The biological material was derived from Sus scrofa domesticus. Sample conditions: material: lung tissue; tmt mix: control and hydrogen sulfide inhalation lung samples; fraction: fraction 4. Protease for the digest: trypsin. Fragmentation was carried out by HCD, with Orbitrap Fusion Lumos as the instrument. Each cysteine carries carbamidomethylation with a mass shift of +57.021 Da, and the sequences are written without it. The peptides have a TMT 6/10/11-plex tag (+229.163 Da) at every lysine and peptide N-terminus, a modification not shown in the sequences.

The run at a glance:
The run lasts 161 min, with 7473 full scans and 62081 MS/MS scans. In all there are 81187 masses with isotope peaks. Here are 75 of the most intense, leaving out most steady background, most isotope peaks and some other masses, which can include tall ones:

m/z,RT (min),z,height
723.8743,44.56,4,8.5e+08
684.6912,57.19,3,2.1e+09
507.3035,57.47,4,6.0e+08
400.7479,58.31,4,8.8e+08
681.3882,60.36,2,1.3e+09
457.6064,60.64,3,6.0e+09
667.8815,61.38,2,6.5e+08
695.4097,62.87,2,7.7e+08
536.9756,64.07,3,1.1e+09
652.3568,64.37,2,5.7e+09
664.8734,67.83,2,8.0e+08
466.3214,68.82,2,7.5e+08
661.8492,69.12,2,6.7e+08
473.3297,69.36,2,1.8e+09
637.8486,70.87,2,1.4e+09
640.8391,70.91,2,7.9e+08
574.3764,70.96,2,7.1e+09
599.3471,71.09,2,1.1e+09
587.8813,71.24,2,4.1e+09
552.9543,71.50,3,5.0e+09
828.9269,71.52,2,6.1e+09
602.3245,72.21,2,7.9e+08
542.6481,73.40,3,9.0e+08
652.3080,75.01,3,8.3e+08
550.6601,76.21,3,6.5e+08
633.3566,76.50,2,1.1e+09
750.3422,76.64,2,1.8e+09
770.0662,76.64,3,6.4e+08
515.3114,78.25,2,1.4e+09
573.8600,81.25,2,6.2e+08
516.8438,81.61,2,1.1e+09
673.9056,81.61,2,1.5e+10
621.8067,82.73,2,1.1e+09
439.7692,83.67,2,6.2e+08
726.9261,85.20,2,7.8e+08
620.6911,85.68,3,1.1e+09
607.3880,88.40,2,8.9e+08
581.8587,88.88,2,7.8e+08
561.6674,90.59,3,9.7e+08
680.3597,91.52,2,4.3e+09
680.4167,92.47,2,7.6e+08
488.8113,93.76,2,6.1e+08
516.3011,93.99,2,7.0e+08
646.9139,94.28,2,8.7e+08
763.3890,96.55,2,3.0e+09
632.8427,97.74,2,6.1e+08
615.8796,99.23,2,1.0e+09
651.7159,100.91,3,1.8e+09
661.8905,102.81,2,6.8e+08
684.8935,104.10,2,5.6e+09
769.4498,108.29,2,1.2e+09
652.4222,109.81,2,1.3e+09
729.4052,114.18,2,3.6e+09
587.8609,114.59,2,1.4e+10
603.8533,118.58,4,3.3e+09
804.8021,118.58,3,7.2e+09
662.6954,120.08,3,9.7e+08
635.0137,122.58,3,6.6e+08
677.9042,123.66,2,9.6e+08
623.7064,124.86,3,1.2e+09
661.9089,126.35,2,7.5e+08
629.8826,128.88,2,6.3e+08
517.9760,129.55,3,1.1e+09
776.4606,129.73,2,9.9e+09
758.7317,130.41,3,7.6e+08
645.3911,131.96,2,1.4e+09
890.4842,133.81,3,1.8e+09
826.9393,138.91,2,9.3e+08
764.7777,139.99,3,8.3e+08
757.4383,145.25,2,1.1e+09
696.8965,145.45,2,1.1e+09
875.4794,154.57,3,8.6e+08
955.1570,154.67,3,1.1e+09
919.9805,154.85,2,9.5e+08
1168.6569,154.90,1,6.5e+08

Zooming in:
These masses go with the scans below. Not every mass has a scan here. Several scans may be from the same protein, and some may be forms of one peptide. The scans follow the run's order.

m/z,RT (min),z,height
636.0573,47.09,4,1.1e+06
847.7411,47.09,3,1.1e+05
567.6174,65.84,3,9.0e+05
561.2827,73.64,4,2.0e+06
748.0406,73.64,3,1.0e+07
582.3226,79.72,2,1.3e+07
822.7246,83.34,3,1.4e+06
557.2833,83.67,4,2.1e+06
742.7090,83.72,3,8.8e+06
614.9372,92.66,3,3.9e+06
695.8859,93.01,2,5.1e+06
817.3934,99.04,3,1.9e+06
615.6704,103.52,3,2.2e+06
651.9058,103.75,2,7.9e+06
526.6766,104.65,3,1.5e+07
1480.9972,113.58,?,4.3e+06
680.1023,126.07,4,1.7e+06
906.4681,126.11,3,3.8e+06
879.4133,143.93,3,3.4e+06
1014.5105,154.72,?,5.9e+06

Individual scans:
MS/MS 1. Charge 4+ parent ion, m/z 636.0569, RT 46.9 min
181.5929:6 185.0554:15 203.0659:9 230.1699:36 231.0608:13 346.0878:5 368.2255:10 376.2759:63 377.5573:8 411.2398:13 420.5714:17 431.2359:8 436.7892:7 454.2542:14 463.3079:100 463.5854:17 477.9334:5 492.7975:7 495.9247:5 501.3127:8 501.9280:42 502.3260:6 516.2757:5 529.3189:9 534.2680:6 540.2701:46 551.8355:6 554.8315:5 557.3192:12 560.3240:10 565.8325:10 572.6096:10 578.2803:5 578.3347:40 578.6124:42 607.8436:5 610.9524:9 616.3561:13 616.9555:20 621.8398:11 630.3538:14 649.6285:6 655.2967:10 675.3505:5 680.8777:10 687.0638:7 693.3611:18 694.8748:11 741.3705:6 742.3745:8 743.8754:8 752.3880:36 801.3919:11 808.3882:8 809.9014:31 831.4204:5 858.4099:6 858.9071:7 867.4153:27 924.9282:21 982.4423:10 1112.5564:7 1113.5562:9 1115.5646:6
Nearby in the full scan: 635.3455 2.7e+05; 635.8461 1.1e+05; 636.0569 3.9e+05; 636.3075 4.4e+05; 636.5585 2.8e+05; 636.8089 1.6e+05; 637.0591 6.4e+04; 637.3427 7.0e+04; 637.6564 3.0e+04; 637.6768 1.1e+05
Best candidate: RKEEEEEDDDDDDSK
ID confidence: confident
Protein: Chromodomain-helicase-DNA-binding protein 4 (CHD4, A0A8D0WRT5)
Annotation:
463.3079,y2
376.2759,y1
540.2701,b9+++
501.9280,b8+++
578.6124,b10+++
578.3347,y3
752.3880,b8++
230.1699,intact tag
809.9014,b9++
867.4153,b10++
924.9282,b11++
616.9555,b11+++
693.3611,y4
420.5714,b6+++
463.5854,b7+++
185.0554,internal DS-H2O
630.3538,b6++
231.0608,internal DD
557.3192,b5-NH3++
801.3919,b9-NH3++
694.8748,b7++
621.8398,b6-NH3++
982.4423,b12++
565.8325,b5++
655.2967,b12+++
560.3240,y3-H2O
203.0659,internal DS
743.8754,b8-NH3++
377.5573,b5+++
808.3882,y5
501.3127,b4++
436.7892,b3++
492.7975,b4-NH3++
858.9071,b10-NH3++
858.4099,b10-H2O++
675.3505,y4-H2O
346.0878,internal DDD

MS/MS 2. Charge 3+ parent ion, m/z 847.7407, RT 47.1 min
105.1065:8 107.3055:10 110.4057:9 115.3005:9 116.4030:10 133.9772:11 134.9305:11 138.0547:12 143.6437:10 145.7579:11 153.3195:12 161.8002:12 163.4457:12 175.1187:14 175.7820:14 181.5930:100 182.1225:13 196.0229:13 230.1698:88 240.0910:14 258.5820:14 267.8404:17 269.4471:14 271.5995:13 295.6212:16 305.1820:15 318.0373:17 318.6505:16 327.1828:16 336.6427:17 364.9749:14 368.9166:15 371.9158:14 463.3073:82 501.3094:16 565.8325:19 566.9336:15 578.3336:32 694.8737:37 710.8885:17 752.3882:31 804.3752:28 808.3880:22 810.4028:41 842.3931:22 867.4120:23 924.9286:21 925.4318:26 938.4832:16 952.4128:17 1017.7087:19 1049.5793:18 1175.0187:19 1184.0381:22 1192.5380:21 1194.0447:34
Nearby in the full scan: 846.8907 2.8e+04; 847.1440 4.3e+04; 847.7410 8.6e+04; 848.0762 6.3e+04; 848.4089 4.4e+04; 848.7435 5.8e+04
Same neutral mass as scan 1, at another charge and at about the same time. Shared peaks include that scan's b5++, b7++, b8++, b10++, b11++, y2, y3 and y5.
Best candidate: RKEEEEEDDDDDDSK
ID confidence: confident
Protein: Chromodomain-helicase-DNA-binding protein 4 (CHD4, A0A8D0WRT5)
Annotation:
230.1698,intact tag
463.3073,y2
694.8737,b7++
578.3336,y3
752.3882,b8++
925.4318,b11++ isotope
867.4120,b10++
808.3880,y5
924.9286,b11++
565.8325,b5++
501.3094,b4++

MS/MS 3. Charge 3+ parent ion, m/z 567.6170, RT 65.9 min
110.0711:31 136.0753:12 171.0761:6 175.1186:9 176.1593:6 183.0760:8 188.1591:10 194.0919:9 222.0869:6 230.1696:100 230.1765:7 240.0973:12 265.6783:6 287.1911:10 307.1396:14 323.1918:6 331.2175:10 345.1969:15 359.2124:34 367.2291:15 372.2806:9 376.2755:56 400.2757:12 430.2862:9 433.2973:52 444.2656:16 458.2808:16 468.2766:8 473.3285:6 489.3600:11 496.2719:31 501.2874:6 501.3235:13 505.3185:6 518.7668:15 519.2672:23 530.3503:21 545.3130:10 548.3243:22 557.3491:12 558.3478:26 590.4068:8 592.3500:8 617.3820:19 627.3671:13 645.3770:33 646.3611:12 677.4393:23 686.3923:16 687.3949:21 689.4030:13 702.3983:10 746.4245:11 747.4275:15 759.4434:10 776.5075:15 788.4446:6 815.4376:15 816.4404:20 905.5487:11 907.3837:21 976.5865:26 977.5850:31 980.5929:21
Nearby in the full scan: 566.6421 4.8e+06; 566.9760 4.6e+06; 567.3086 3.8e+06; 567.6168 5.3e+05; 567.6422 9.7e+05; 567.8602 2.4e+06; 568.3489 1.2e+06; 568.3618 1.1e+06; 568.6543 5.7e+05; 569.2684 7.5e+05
Best candidate: SDSEGSDYTPGK
ID confidence: fairly confident
Protein: Chromodomain-helicase-DNA-binding protein 4 (CHD4, A0A8D0WRT5)
Annotation:
230.1696,intact tag
376.2755,y1
433.2973,y2
530.3503,y3
907.3837,b7
136.0753,Imm-Y
265.6783,y3++
Likely also present: DVIEEHGPSEK/3 at m/z 566.64, with b2 444.2656, y2 505.3185, b3 557.3491, y3 592.3500, b4 686.3923, y4 689.4030, y5 746.4245, b5 815.4376

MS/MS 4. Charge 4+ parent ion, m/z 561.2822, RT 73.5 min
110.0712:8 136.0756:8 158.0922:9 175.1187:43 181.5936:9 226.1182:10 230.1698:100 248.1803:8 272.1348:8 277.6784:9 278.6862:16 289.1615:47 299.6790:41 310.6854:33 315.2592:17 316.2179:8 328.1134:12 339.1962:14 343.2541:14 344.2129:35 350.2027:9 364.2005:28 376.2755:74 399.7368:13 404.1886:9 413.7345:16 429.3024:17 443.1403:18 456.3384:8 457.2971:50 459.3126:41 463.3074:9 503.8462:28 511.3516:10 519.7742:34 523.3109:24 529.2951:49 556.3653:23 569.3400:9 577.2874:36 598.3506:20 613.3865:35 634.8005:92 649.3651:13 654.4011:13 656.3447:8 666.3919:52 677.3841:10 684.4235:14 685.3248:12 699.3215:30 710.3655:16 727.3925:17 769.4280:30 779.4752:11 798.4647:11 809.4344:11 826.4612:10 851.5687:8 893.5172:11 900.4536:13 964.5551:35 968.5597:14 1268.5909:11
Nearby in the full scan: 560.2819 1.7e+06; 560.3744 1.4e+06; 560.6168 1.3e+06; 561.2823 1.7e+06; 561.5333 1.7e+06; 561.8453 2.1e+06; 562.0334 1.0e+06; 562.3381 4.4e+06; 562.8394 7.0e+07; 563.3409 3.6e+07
Best candidate: RPDEVPDDDEPAGPM(+15.99)K
ID confidence: confident
Protein: Neuroplastin (NPTN, A0A0B8RZB8)
Annotation:
230.1698,intact tag
634.8005,b9++
376.2755,y1
459.3126,y2-CH4SO
299.6790,b3++
577.2874,b8++
613.3865,y4-CH4SO
519.7742,b7++
310.6854,y3++
699.3215,b10++
364.2005,b4++
523.3109,y2
556.3653,y3-CH4SO
598.3506,b3
443.1403,internal PDDD
727.3925,b4
278.6862,y3-CH4SO++
413.7345,b5++
710.3655,b4-NH3
684.4235,y5-CH4SO
339.1962,y4++
328.1134,internal PDD
1268.5909,b9
809.4344,b5-NH3
798.4647,a5
826.4612,b5
226.1182,internal PAG
677.3841,y4

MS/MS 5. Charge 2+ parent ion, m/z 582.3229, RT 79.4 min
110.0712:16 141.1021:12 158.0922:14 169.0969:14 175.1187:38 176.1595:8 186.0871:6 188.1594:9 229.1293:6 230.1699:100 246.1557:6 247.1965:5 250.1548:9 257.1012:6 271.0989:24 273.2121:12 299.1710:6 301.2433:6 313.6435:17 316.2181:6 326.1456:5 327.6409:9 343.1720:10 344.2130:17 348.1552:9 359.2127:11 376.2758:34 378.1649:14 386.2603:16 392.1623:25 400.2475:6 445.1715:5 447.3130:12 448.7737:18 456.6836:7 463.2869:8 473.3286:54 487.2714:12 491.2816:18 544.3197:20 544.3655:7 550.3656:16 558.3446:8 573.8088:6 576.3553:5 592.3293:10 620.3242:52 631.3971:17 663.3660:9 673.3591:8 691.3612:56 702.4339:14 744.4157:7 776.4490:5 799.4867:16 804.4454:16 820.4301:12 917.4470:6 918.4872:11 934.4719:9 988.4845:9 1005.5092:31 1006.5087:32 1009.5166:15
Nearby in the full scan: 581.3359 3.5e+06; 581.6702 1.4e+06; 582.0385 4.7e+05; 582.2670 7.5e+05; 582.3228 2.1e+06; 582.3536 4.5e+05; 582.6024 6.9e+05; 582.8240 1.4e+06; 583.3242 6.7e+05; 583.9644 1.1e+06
Best candidate: NFEALNAR
ID confidence: confident
Protein: Chromodomain-helicase-DNA-binding protein 4 (CHD4, A0A8D0WRT5)
Annotation:
230.1699,intact tag
691.3612,b4
620.3242,b3
175.1187,y1
544.3197,y5
491.2816,b2
344.2130,b1
804.4454,b5
158.0922,y1-NH3
820.4301,y7
918.4872,b6
343.1720,y3-NH3
592.3293,a3
663.3660,a4
348.1552,internal FEA
463.2869,a2
673.3591,y6
229.1293,y2-NH3
316.2181,a1
246.1557,y2
299.1710,internal ALN
573.8088,prec-NH3++
776.4490,a5

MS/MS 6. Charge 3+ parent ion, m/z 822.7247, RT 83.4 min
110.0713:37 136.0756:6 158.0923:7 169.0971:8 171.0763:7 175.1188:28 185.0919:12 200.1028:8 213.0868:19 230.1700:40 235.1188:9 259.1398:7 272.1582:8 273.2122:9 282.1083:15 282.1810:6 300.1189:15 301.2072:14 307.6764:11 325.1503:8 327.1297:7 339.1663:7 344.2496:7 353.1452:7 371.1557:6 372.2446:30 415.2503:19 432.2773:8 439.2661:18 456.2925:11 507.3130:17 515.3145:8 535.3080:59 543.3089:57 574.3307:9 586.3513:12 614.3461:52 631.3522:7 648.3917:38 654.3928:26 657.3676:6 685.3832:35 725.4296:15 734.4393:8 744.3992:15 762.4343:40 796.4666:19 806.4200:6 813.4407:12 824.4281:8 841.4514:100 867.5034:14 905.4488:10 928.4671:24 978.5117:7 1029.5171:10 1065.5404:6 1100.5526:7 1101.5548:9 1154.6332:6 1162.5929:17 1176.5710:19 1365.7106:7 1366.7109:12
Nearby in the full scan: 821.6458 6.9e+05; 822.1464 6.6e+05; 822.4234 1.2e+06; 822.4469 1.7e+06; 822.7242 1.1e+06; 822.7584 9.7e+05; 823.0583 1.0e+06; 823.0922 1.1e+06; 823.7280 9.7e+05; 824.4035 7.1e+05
Best candidate: AAYLNM(+15.99)SEDPSHPSM(+15.99)ALNTR
ID confidence: fairly confident
Protein: Chromodomain-helicase-DNA-binding protein 4 (CHD4, A0A8D0WRT5)
Annotation:
841.4514,y8-CH4SO
535.3080,b3
230.1700,intact tag
762.4343,b5
648.3917,b4
110.0713,Imm-H
372.2446,b2
175.1188,y1
1176.5710,b9-CH4SO
1162.5929,y11-CH4SO
507.3130,a3
744.3992,y7-CH4SO
282.1083,internal DPS-H2O
300.1189,internal DPS
301.2072,b1
905.4488,y8
273.2122,a1
574.3307,y5
734.4393,a5
978.5117,y9-CH4SO
344.2496,a2
158.0923,y1-NH3
259.1398,y2-NH3
1065.5404,y10-CH4SO
657.3676,y6-CH4SO
136.0756,Imm-Y

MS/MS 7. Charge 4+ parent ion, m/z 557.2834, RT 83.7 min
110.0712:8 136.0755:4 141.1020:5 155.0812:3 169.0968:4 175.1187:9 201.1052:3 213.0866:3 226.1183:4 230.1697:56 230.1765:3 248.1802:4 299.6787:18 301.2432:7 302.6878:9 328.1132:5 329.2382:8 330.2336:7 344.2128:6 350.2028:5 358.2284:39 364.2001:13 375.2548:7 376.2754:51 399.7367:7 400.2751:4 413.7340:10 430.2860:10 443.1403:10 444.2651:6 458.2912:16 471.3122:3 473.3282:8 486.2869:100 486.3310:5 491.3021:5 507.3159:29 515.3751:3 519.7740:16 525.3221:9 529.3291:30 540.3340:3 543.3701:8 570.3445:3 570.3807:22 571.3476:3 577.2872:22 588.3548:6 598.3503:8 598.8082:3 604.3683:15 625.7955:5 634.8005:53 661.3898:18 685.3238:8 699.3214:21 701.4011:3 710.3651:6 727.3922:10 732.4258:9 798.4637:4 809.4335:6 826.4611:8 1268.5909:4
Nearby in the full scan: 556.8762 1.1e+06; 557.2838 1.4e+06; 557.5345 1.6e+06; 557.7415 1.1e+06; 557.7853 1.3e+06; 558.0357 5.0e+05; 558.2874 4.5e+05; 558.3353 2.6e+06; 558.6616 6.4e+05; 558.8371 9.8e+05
Relative to scan 4, this peptide measures about 16.00 Da lighter. Shared peaks include scan 4's b5, b5++, b7++, b8++, b9, b9++, b10++ and y1. Moved by the same mass, divided by the ion's charge: scan 4's y2 to 507.3159, y3++ to 302.6878, y4 to 661.3898.
Best candidate: RPDEVPDDDEPAGPMK
ID confidence: confident
Protein: Neuroplastin (NPTN, A0A0B8RZB8)
Annotation:
230.1697,intact tag
634.8005,b9++
376.2754,y1
507.3159,y2
577.2872,b8++
699.3214,b10++
299.6787,b3++
661.3898,y4
519.7740,b7++
604.3683,y3
364.2001,b4++
443.1403,internal PDDD
413.7340,b5++
727.3922,b4
732.4258,y5
302.6878,y3++
598.3503,b3
826.4611,b5
809.4335,b5-NH3
710.3651,b4-NH3
141.1020,internal PA-CO
328.1132,internal PDD
625.7955,b9-H2O++
1268.5909,b9
226.1183,internal PAG
798.4637,a5
169.0968,internal PA
155.0812,internal GP
213.0866,internal PD

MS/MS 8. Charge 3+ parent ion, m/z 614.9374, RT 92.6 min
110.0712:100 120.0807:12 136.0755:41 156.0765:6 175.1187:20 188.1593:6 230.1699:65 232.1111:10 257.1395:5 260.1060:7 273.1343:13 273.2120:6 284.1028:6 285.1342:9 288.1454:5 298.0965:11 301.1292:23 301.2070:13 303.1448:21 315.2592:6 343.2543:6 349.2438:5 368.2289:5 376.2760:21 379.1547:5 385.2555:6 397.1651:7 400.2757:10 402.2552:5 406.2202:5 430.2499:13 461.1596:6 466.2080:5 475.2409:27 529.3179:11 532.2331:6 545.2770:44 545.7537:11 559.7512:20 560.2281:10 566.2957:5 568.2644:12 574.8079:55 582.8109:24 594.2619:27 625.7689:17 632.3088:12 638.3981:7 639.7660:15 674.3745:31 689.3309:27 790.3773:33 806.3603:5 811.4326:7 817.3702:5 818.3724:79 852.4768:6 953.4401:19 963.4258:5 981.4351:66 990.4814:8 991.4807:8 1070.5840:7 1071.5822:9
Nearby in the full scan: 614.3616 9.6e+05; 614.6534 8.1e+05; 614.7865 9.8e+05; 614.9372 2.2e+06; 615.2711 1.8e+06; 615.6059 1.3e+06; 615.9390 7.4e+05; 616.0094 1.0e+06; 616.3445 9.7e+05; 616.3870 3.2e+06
Best candidate: AEDSGEYHCVYHF
ID confidence: confident
Protein: Neuroplastin (NPTN, A0A0B8RZB8)
Annotation:
110.0712,Imm-H
818.3724,b6
981.4351,b7
230.1699,intact tag
545.2770,b3
136.0755,Imm-Y
790.3773,a6
689.3309,b5
301.1292,internal YH
303.1448,y2
559.7512,b8++
953.4401,a7
639.7660,b9++
430.2499,b2
273.1343,internal YH-CO
301.2070,b1
120.0807,Imm-F
632.3088,b4
298.0965,internal HC
232.1111,internal CV-CO
560.2281,internal YHCV
285.1342,y2-H2O
397.1651,internal HCV
260.1060,internal CV
273.2120,a1
461.1596,internal YHC
402.2552,a2
466.2080,y3
963.4258,b7-H2O

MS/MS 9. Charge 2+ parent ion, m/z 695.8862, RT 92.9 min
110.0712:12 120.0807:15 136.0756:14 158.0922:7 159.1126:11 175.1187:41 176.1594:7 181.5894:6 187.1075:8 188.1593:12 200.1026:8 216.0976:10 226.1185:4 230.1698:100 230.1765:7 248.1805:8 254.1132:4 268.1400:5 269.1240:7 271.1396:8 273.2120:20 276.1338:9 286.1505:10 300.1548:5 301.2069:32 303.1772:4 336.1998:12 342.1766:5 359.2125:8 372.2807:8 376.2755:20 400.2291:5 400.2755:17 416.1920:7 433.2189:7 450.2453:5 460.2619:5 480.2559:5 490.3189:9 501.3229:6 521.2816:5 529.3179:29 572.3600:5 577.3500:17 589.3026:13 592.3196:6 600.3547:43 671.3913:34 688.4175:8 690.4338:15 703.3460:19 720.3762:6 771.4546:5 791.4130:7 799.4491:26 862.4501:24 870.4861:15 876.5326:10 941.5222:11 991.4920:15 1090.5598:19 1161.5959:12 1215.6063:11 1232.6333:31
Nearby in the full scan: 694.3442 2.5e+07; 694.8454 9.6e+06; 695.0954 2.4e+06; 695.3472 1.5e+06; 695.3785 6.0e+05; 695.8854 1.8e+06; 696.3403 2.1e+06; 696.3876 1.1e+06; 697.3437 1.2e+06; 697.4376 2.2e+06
Best candidate: AVEAAQAAFQR
ID confidence: confident
Protein: Aldehyde dehydrogenase 1A1 (ALDH1A3, A0A4X1UHT5)
Annotation:
230.1698,intact tag
600.3547,b4
175.1187,y1
671.3913,b5
301.2069,b1
529.3179,b3
799.4491,b6
862.4501,y8
273.2120,a1
703.3460,y6-NH3
1090.5598,y10
400.2755,b2
120.0807,Imm-F
870.4861,b7
991.4920,y9
941.5222,b8
286.1505,y2-NH3
276.1338,internal FQ
271.1396,internal AAQ
372.2807,a2
200.1026,internal AQ
433.2189,y3-NH3
791.4130,y7
158.0922,y1-NH3
501.3229,a3
592.3196,y5
720.3762,y6
521.2816,y4
771.4546,a6
300.1548,internal VEA
342.1766,internal AAQA
450.2453,y3
572.3600,a4
303.1772,y2

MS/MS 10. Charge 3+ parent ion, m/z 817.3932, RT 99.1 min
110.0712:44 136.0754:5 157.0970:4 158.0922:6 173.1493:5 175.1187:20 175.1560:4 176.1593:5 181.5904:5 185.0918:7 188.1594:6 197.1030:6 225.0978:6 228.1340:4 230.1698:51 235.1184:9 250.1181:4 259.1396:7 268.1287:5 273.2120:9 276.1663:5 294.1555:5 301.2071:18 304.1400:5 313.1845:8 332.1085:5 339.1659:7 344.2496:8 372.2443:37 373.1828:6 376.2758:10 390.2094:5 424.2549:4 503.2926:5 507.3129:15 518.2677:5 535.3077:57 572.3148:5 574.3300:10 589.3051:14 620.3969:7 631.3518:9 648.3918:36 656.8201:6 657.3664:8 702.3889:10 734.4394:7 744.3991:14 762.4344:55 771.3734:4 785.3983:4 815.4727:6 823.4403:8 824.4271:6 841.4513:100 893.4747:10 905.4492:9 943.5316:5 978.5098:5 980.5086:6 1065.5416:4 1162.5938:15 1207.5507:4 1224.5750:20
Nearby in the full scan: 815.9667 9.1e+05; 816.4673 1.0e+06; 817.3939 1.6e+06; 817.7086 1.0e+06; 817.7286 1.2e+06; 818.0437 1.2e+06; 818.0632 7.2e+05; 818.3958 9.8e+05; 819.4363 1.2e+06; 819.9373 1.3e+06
Compared with scan 6, this peptide measures about 15.99 Da lighter. Recurring here: scan 6's b1, b2, b3, b4, b5, y1, y5 and y8.
Best candidate: AAYLNMSEDPSHPSM(+15.99)ALNTR
ID confidence: confident
Protein: Chromodomain-helicase-DNA-binding protein 4 (CHD4, A0A8D0WRT5)
Annotation:
841.4513,y8-CH4SO
535.3077,b3
762.4344,b5
230.1698,intact tag
110.0712,Imm-H
372.2443,b2
648.3918,b4
1224.5750,b9
175.1187,y1
301.2071,b1
1162.5938,y11-CH4SO
507.3129,a3
744.3991,y7-CH4SO
893.4747,b6
574.3300,y5
235.1184,internal HP
905.4492,y8
273.2120,a1
657.3664,y6-CH4SO
344.2496,a2
620.3969,a4
259.1396,y2-NH3
734.4394,a5
185.0918,internal PS
225.0978,internal SH
373.1828,y3-NH3
197.1030,internal SH-CO
158.0922,y1-NH3
980.5086,b7
503.2926,y4
978.5098,y9-CH4SO
332.1085,internal SED
136.0754,Imm-Y
276.1663,y2
390.2094,y3
1065.5416,y10-CH4SO
157.0970,internal PS-CO
228.1340,internal LN
1207.5507,b9-NH3

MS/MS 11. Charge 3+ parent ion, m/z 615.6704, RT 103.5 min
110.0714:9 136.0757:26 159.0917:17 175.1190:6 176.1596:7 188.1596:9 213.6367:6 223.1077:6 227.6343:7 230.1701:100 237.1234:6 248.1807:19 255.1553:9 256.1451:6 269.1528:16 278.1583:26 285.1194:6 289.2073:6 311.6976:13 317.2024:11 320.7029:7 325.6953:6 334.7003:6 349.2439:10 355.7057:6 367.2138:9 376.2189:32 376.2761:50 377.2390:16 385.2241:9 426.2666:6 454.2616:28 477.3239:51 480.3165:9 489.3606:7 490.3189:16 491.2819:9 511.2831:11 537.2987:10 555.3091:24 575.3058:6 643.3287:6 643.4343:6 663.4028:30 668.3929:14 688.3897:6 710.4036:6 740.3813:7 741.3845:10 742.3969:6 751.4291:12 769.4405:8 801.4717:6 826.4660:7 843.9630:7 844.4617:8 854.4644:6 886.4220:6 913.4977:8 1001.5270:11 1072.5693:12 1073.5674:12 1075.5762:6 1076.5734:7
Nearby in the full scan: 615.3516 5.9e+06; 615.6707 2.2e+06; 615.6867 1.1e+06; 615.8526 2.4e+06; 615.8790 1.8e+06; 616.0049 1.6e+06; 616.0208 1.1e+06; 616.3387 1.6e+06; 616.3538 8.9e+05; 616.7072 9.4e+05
Best candidate: SHTLTYSYWTK
ID confidence: confident
Protein: Neuroplastin (NPTN, A0A0B8RZB8)
Annotation:
230.1701,intact tag
477.3239,y2
376.2761,y1
376.2189,b5-H2O++
663.4028,y3
454.2616,b2
136.0757,Imm-Y
278.1583,b3++
555.3091,b3
159.0917,Imm-W
269.1528,b3-H2O++
668.3929,b4
751.4291,b5-H2O
317.2024,b1
1001.5270,b7-H2O
537.2987,b3-H2O
110.0714,Imm-H
385.2241,b5++
769.4405,b5
913.4977,y5
227.6343,b2++
826.4660,y4
334.7003,b4++
289.2073,a1
426.2666,a2
325.6953,b4-H2O++

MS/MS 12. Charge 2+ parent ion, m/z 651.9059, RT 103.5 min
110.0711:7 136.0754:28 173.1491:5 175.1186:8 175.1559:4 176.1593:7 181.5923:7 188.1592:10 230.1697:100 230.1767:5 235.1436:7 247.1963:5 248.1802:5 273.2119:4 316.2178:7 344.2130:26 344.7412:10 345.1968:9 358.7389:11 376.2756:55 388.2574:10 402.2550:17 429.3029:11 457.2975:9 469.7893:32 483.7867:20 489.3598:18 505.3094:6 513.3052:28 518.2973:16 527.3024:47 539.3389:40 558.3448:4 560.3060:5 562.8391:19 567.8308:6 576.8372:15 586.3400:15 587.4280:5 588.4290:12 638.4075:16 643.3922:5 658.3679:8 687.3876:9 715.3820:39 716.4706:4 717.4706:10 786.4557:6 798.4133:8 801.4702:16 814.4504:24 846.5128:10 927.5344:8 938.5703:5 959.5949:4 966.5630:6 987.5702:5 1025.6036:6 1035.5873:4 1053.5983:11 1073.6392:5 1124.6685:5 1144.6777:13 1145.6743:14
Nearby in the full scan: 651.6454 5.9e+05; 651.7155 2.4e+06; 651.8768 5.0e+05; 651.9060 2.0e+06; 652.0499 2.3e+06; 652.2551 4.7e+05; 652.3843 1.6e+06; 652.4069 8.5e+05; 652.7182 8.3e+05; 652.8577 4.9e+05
Best candidate: NIEEVIK
ID confidence: confident
Protein: Aldehyde dehydrogenase 1A1 (ALDH1A3, A0A4X1UHT5)
Annotation:
230.1697,intact tag
376.2756,y1
715.3820,b4
344.2130,b1
814.4504,b5
489.3598,y2
586.3400,b3
588.4290,y3
429.3029,a2
717.4706,y4
846.5128,y5
457.2975,b2
687.3876,a4
927.5344,b6
316.2178,a1
786.4557,a5
643.3922,prec-NH3++
558.3448,a3
959.5949,y6
Likely also present: KESYSVYVYK/3 at m/z 651.72, with y2 539.3389, y3 638.4075, b2 716.4706, y4 801.4702, b4 966.5630, y6 987.5702, b5 1053.5983

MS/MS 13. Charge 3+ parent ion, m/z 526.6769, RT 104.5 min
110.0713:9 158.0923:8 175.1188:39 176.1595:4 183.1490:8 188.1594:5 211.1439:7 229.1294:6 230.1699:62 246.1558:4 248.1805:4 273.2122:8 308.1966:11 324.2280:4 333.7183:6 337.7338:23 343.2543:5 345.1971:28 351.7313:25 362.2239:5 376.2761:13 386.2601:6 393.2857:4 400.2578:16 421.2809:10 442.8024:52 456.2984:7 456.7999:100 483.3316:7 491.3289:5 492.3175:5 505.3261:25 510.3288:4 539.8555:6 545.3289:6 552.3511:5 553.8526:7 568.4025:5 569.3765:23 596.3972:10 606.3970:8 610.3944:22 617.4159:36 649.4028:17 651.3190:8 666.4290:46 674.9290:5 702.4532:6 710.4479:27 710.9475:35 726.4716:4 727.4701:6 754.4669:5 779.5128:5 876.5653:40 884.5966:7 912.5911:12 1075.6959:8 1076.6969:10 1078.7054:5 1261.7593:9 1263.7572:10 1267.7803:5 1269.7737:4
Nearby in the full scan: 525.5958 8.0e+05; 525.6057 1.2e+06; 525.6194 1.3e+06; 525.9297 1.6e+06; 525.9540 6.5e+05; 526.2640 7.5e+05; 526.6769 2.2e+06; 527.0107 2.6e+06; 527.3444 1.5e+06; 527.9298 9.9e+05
Best candidate: DKPLPPLLAR
ID confidence: confident
Protein: Chromodomain-helicase-DNA-binding protein 4 (CHD4, A0A8D0WRT5)
Annotation:
456.7999,b4++
230.1699,intact tag
666.4290,y6
876.5653,y8
175.1188,y1
617.4159,y9++
345.1971,b1
505.3261,b5++
351.7313,b2++
569.3765,y5
610.3944,b7++
649.4028,y6-NH3
400.2578,b3++
912.5911,b4
308.1966,internal PLP
421.2809,internal LPPL
158.0923,y1-NH3
183.1490,internal PL-CO
211.1439,internal PL
553.8526,b6++
884.5966,a4
702.4532,b2
333.7183,y6++
229.1294,y2-NH3
552.3511,y5-NH3
568.4025,internal KPL
779.5128,y7
492.3175,internal PPLLA
324.2280,internal PLL
246.1558,y2

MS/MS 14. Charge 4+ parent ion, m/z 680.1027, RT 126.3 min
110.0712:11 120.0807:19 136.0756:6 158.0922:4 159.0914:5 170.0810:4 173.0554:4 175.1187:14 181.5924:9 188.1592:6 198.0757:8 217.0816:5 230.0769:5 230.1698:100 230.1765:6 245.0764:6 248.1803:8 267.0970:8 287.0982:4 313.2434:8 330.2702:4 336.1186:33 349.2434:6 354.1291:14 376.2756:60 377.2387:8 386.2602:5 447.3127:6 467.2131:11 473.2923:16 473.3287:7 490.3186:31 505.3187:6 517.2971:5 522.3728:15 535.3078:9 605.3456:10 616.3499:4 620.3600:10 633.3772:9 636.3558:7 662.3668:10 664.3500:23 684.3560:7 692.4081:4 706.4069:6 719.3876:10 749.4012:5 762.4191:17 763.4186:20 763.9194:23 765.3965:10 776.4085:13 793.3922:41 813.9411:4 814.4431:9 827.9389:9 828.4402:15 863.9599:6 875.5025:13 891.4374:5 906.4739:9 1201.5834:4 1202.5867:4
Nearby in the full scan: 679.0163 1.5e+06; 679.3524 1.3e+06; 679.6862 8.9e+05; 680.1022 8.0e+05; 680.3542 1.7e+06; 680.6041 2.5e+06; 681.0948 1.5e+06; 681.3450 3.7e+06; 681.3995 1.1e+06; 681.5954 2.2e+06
Best candidate: FGTEELFKDEATDGGGDNK
ID confidence: confident
Protein: Chromodomain-helicase-DNA-binding protein 4 (CHD4, A0A8D0WRT5)
Annotation:
230.1698,intact tag
376.2756,y1
793.3922,b5
490.3186,y2
664.3500,b4
763.9194,b9++ isotope
763.4186,b9++
120.0807,Imm-F
473.2923,y2-NH3
828.4402,b10++ isotope
776.4085,y6
620.3600,internal FKD
719.3876,y5
605.3456,y3
662.3668,y4
765.3965,a5
535.3078,b3
906.4739,b6
827.9389,b10++
377.2387,b1
636.3558,a4
349.2434,a1
517.2971,b3-H2O
230.0769,internal DGG
891.4374,y7
749.4012,internal FKDE
287.0982,internal GDN

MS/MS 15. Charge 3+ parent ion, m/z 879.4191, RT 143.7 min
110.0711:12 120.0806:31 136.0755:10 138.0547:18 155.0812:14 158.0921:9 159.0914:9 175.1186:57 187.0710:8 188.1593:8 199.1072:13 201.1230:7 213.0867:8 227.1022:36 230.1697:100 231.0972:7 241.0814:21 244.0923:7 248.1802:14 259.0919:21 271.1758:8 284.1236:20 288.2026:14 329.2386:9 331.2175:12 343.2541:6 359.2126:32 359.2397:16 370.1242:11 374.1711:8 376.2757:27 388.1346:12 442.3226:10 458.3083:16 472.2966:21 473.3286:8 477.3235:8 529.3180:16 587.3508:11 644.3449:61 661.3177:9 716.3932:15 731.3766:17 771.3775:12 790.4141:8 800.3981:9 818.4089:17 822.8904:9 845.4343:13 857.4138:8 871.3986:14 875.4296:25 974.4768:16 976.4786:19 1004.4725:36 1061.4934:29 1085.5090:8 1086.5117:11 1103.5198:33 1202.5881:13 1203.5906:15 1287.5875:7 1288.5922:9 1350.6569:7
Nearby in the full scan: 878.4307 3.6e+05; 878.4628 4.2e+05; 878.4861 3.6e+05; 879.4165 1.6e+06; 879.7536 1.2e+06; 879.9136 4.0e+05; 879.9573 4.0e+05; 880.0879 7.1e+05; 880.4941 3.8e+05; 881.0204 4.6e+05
Best candidate: ELGDSSGEGPEFVEEEEEVALR
ID confidence: confident
Protein: Chromodomain-helicase-DNA-binding protein 4 (CHD4, A0A8D0WRT5)
Annotation:
230.1697,intact tag
644.3449,b4
175.1186,y1
1004.4725,b8
227.1022,internal PE
1103.5198,y9
359.2126,b1
120.0806,Imm-F
1061.4934,b9
875.4296,b7
241.0814,internal EE-H2O
259.0919,internal EE
472.2966,b2
284.1236,internal EGP
976.4786,a8
818.4089,b6
731.3766,b5
359.2397,y3
458.3083,y4
974.4768,y8
529.3180,b3
716.3932,y6
1203.5906,y10 isotope
288.2026,y2
155.0812,internal GP
199.1072,internal PE-CO
1202.5881,y10
845.4343,y7
388.1346,internal EEE
331.2175,a1
370.1242,internal EEE-H2O
587.3508,y5
1086.5117,y9-H2O isotope
1288.5922,b11 isotope
800.3981,b6-H2O
158.0921,y1-NH3
187.0710,internal GE
271.1758,y2-NH3
1085.5090,y9-H2O
790.4141,a6
374.1711,internal PEF
857.4138,b7-H2O
1287.5875,b11
231.0972,internal EE-CO
244.0923,internal GEG

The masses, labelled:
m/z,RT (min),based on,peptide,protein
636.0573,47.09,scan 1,RKEEEEEDDDDDDSK,CHD4
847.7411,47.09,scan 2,RKEEEEEDDDDDDSK,CHD4
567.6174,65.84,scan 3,SDSEGSDYTPGK,CHD4
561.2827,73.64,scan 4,RPDEVPDDDEPAGPM(+15.99)K,NPTN
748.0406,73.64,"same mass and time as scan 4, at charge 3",RPDEVPDDDEPAGPM(+15.99)K,NPTN
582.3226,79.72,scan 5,NFEALNAR,CHD4
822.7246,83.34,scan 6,AAYLNM(+15.99)SEDPSHPSM(+15.99)ALNTR,CHD4
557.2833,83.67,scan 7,RPDEVPDDDEPAGPMK,NPTN
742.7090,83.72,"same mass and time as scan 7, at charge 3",RPDEVPDDDEPAGPMK,NPTN
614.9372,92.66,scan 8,AEDSGEYHCVYHF,NPTN
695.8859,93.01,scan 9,AVEAAQAAFQR,ALDH1A3
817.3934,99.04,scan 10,AAYLNMSEDPSHPSM(+15.99)ALNTR,CHD4
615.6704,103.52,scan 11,SHTLTYSYWTK,NPTN
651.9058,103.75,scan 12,NIEEVIK,ALDH1A3
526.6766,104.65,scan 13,DKPLPPLLAR,CHD4
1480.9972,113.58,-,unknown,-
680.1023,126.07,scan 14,FGTEELFKDEATDGGGDNK,CHD4
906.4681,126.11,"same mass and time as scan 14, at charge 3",FGTEELFKDEATDGGGDNK,CHD4
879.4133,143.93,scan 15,ELGDSSGEGPEFVEEEEEVALR,CHD4
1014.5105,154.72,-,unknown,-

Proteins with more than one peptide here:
- Scans 1, 2, 3, 5, 6, 10, 13, 14 and 15: 7 peptides of Chromodomain-helicase-DNA-binding protein 4 (CHD4, A0A8D0WRT5). These scans cover residues 112-145, 163-177, 1024-1031, 1252-1270, 1428-1437 and 1833-1852 of its 1943 residues.
- Scans 4, 7, 8 and 11: 3 peptides of Neuroplastin (NPTN, A0A0B8RZB8). These scans cover residues 60-70, 94-106 and 249-264 of its 282 residues.
- Scans 9 and 12: 2 peptides of Aldehyde dehydrogenase 1A1 (ALDH1A3, A0A4X1UHT5). These scans cover residues 74-84 and 424-430 of its 512 residues.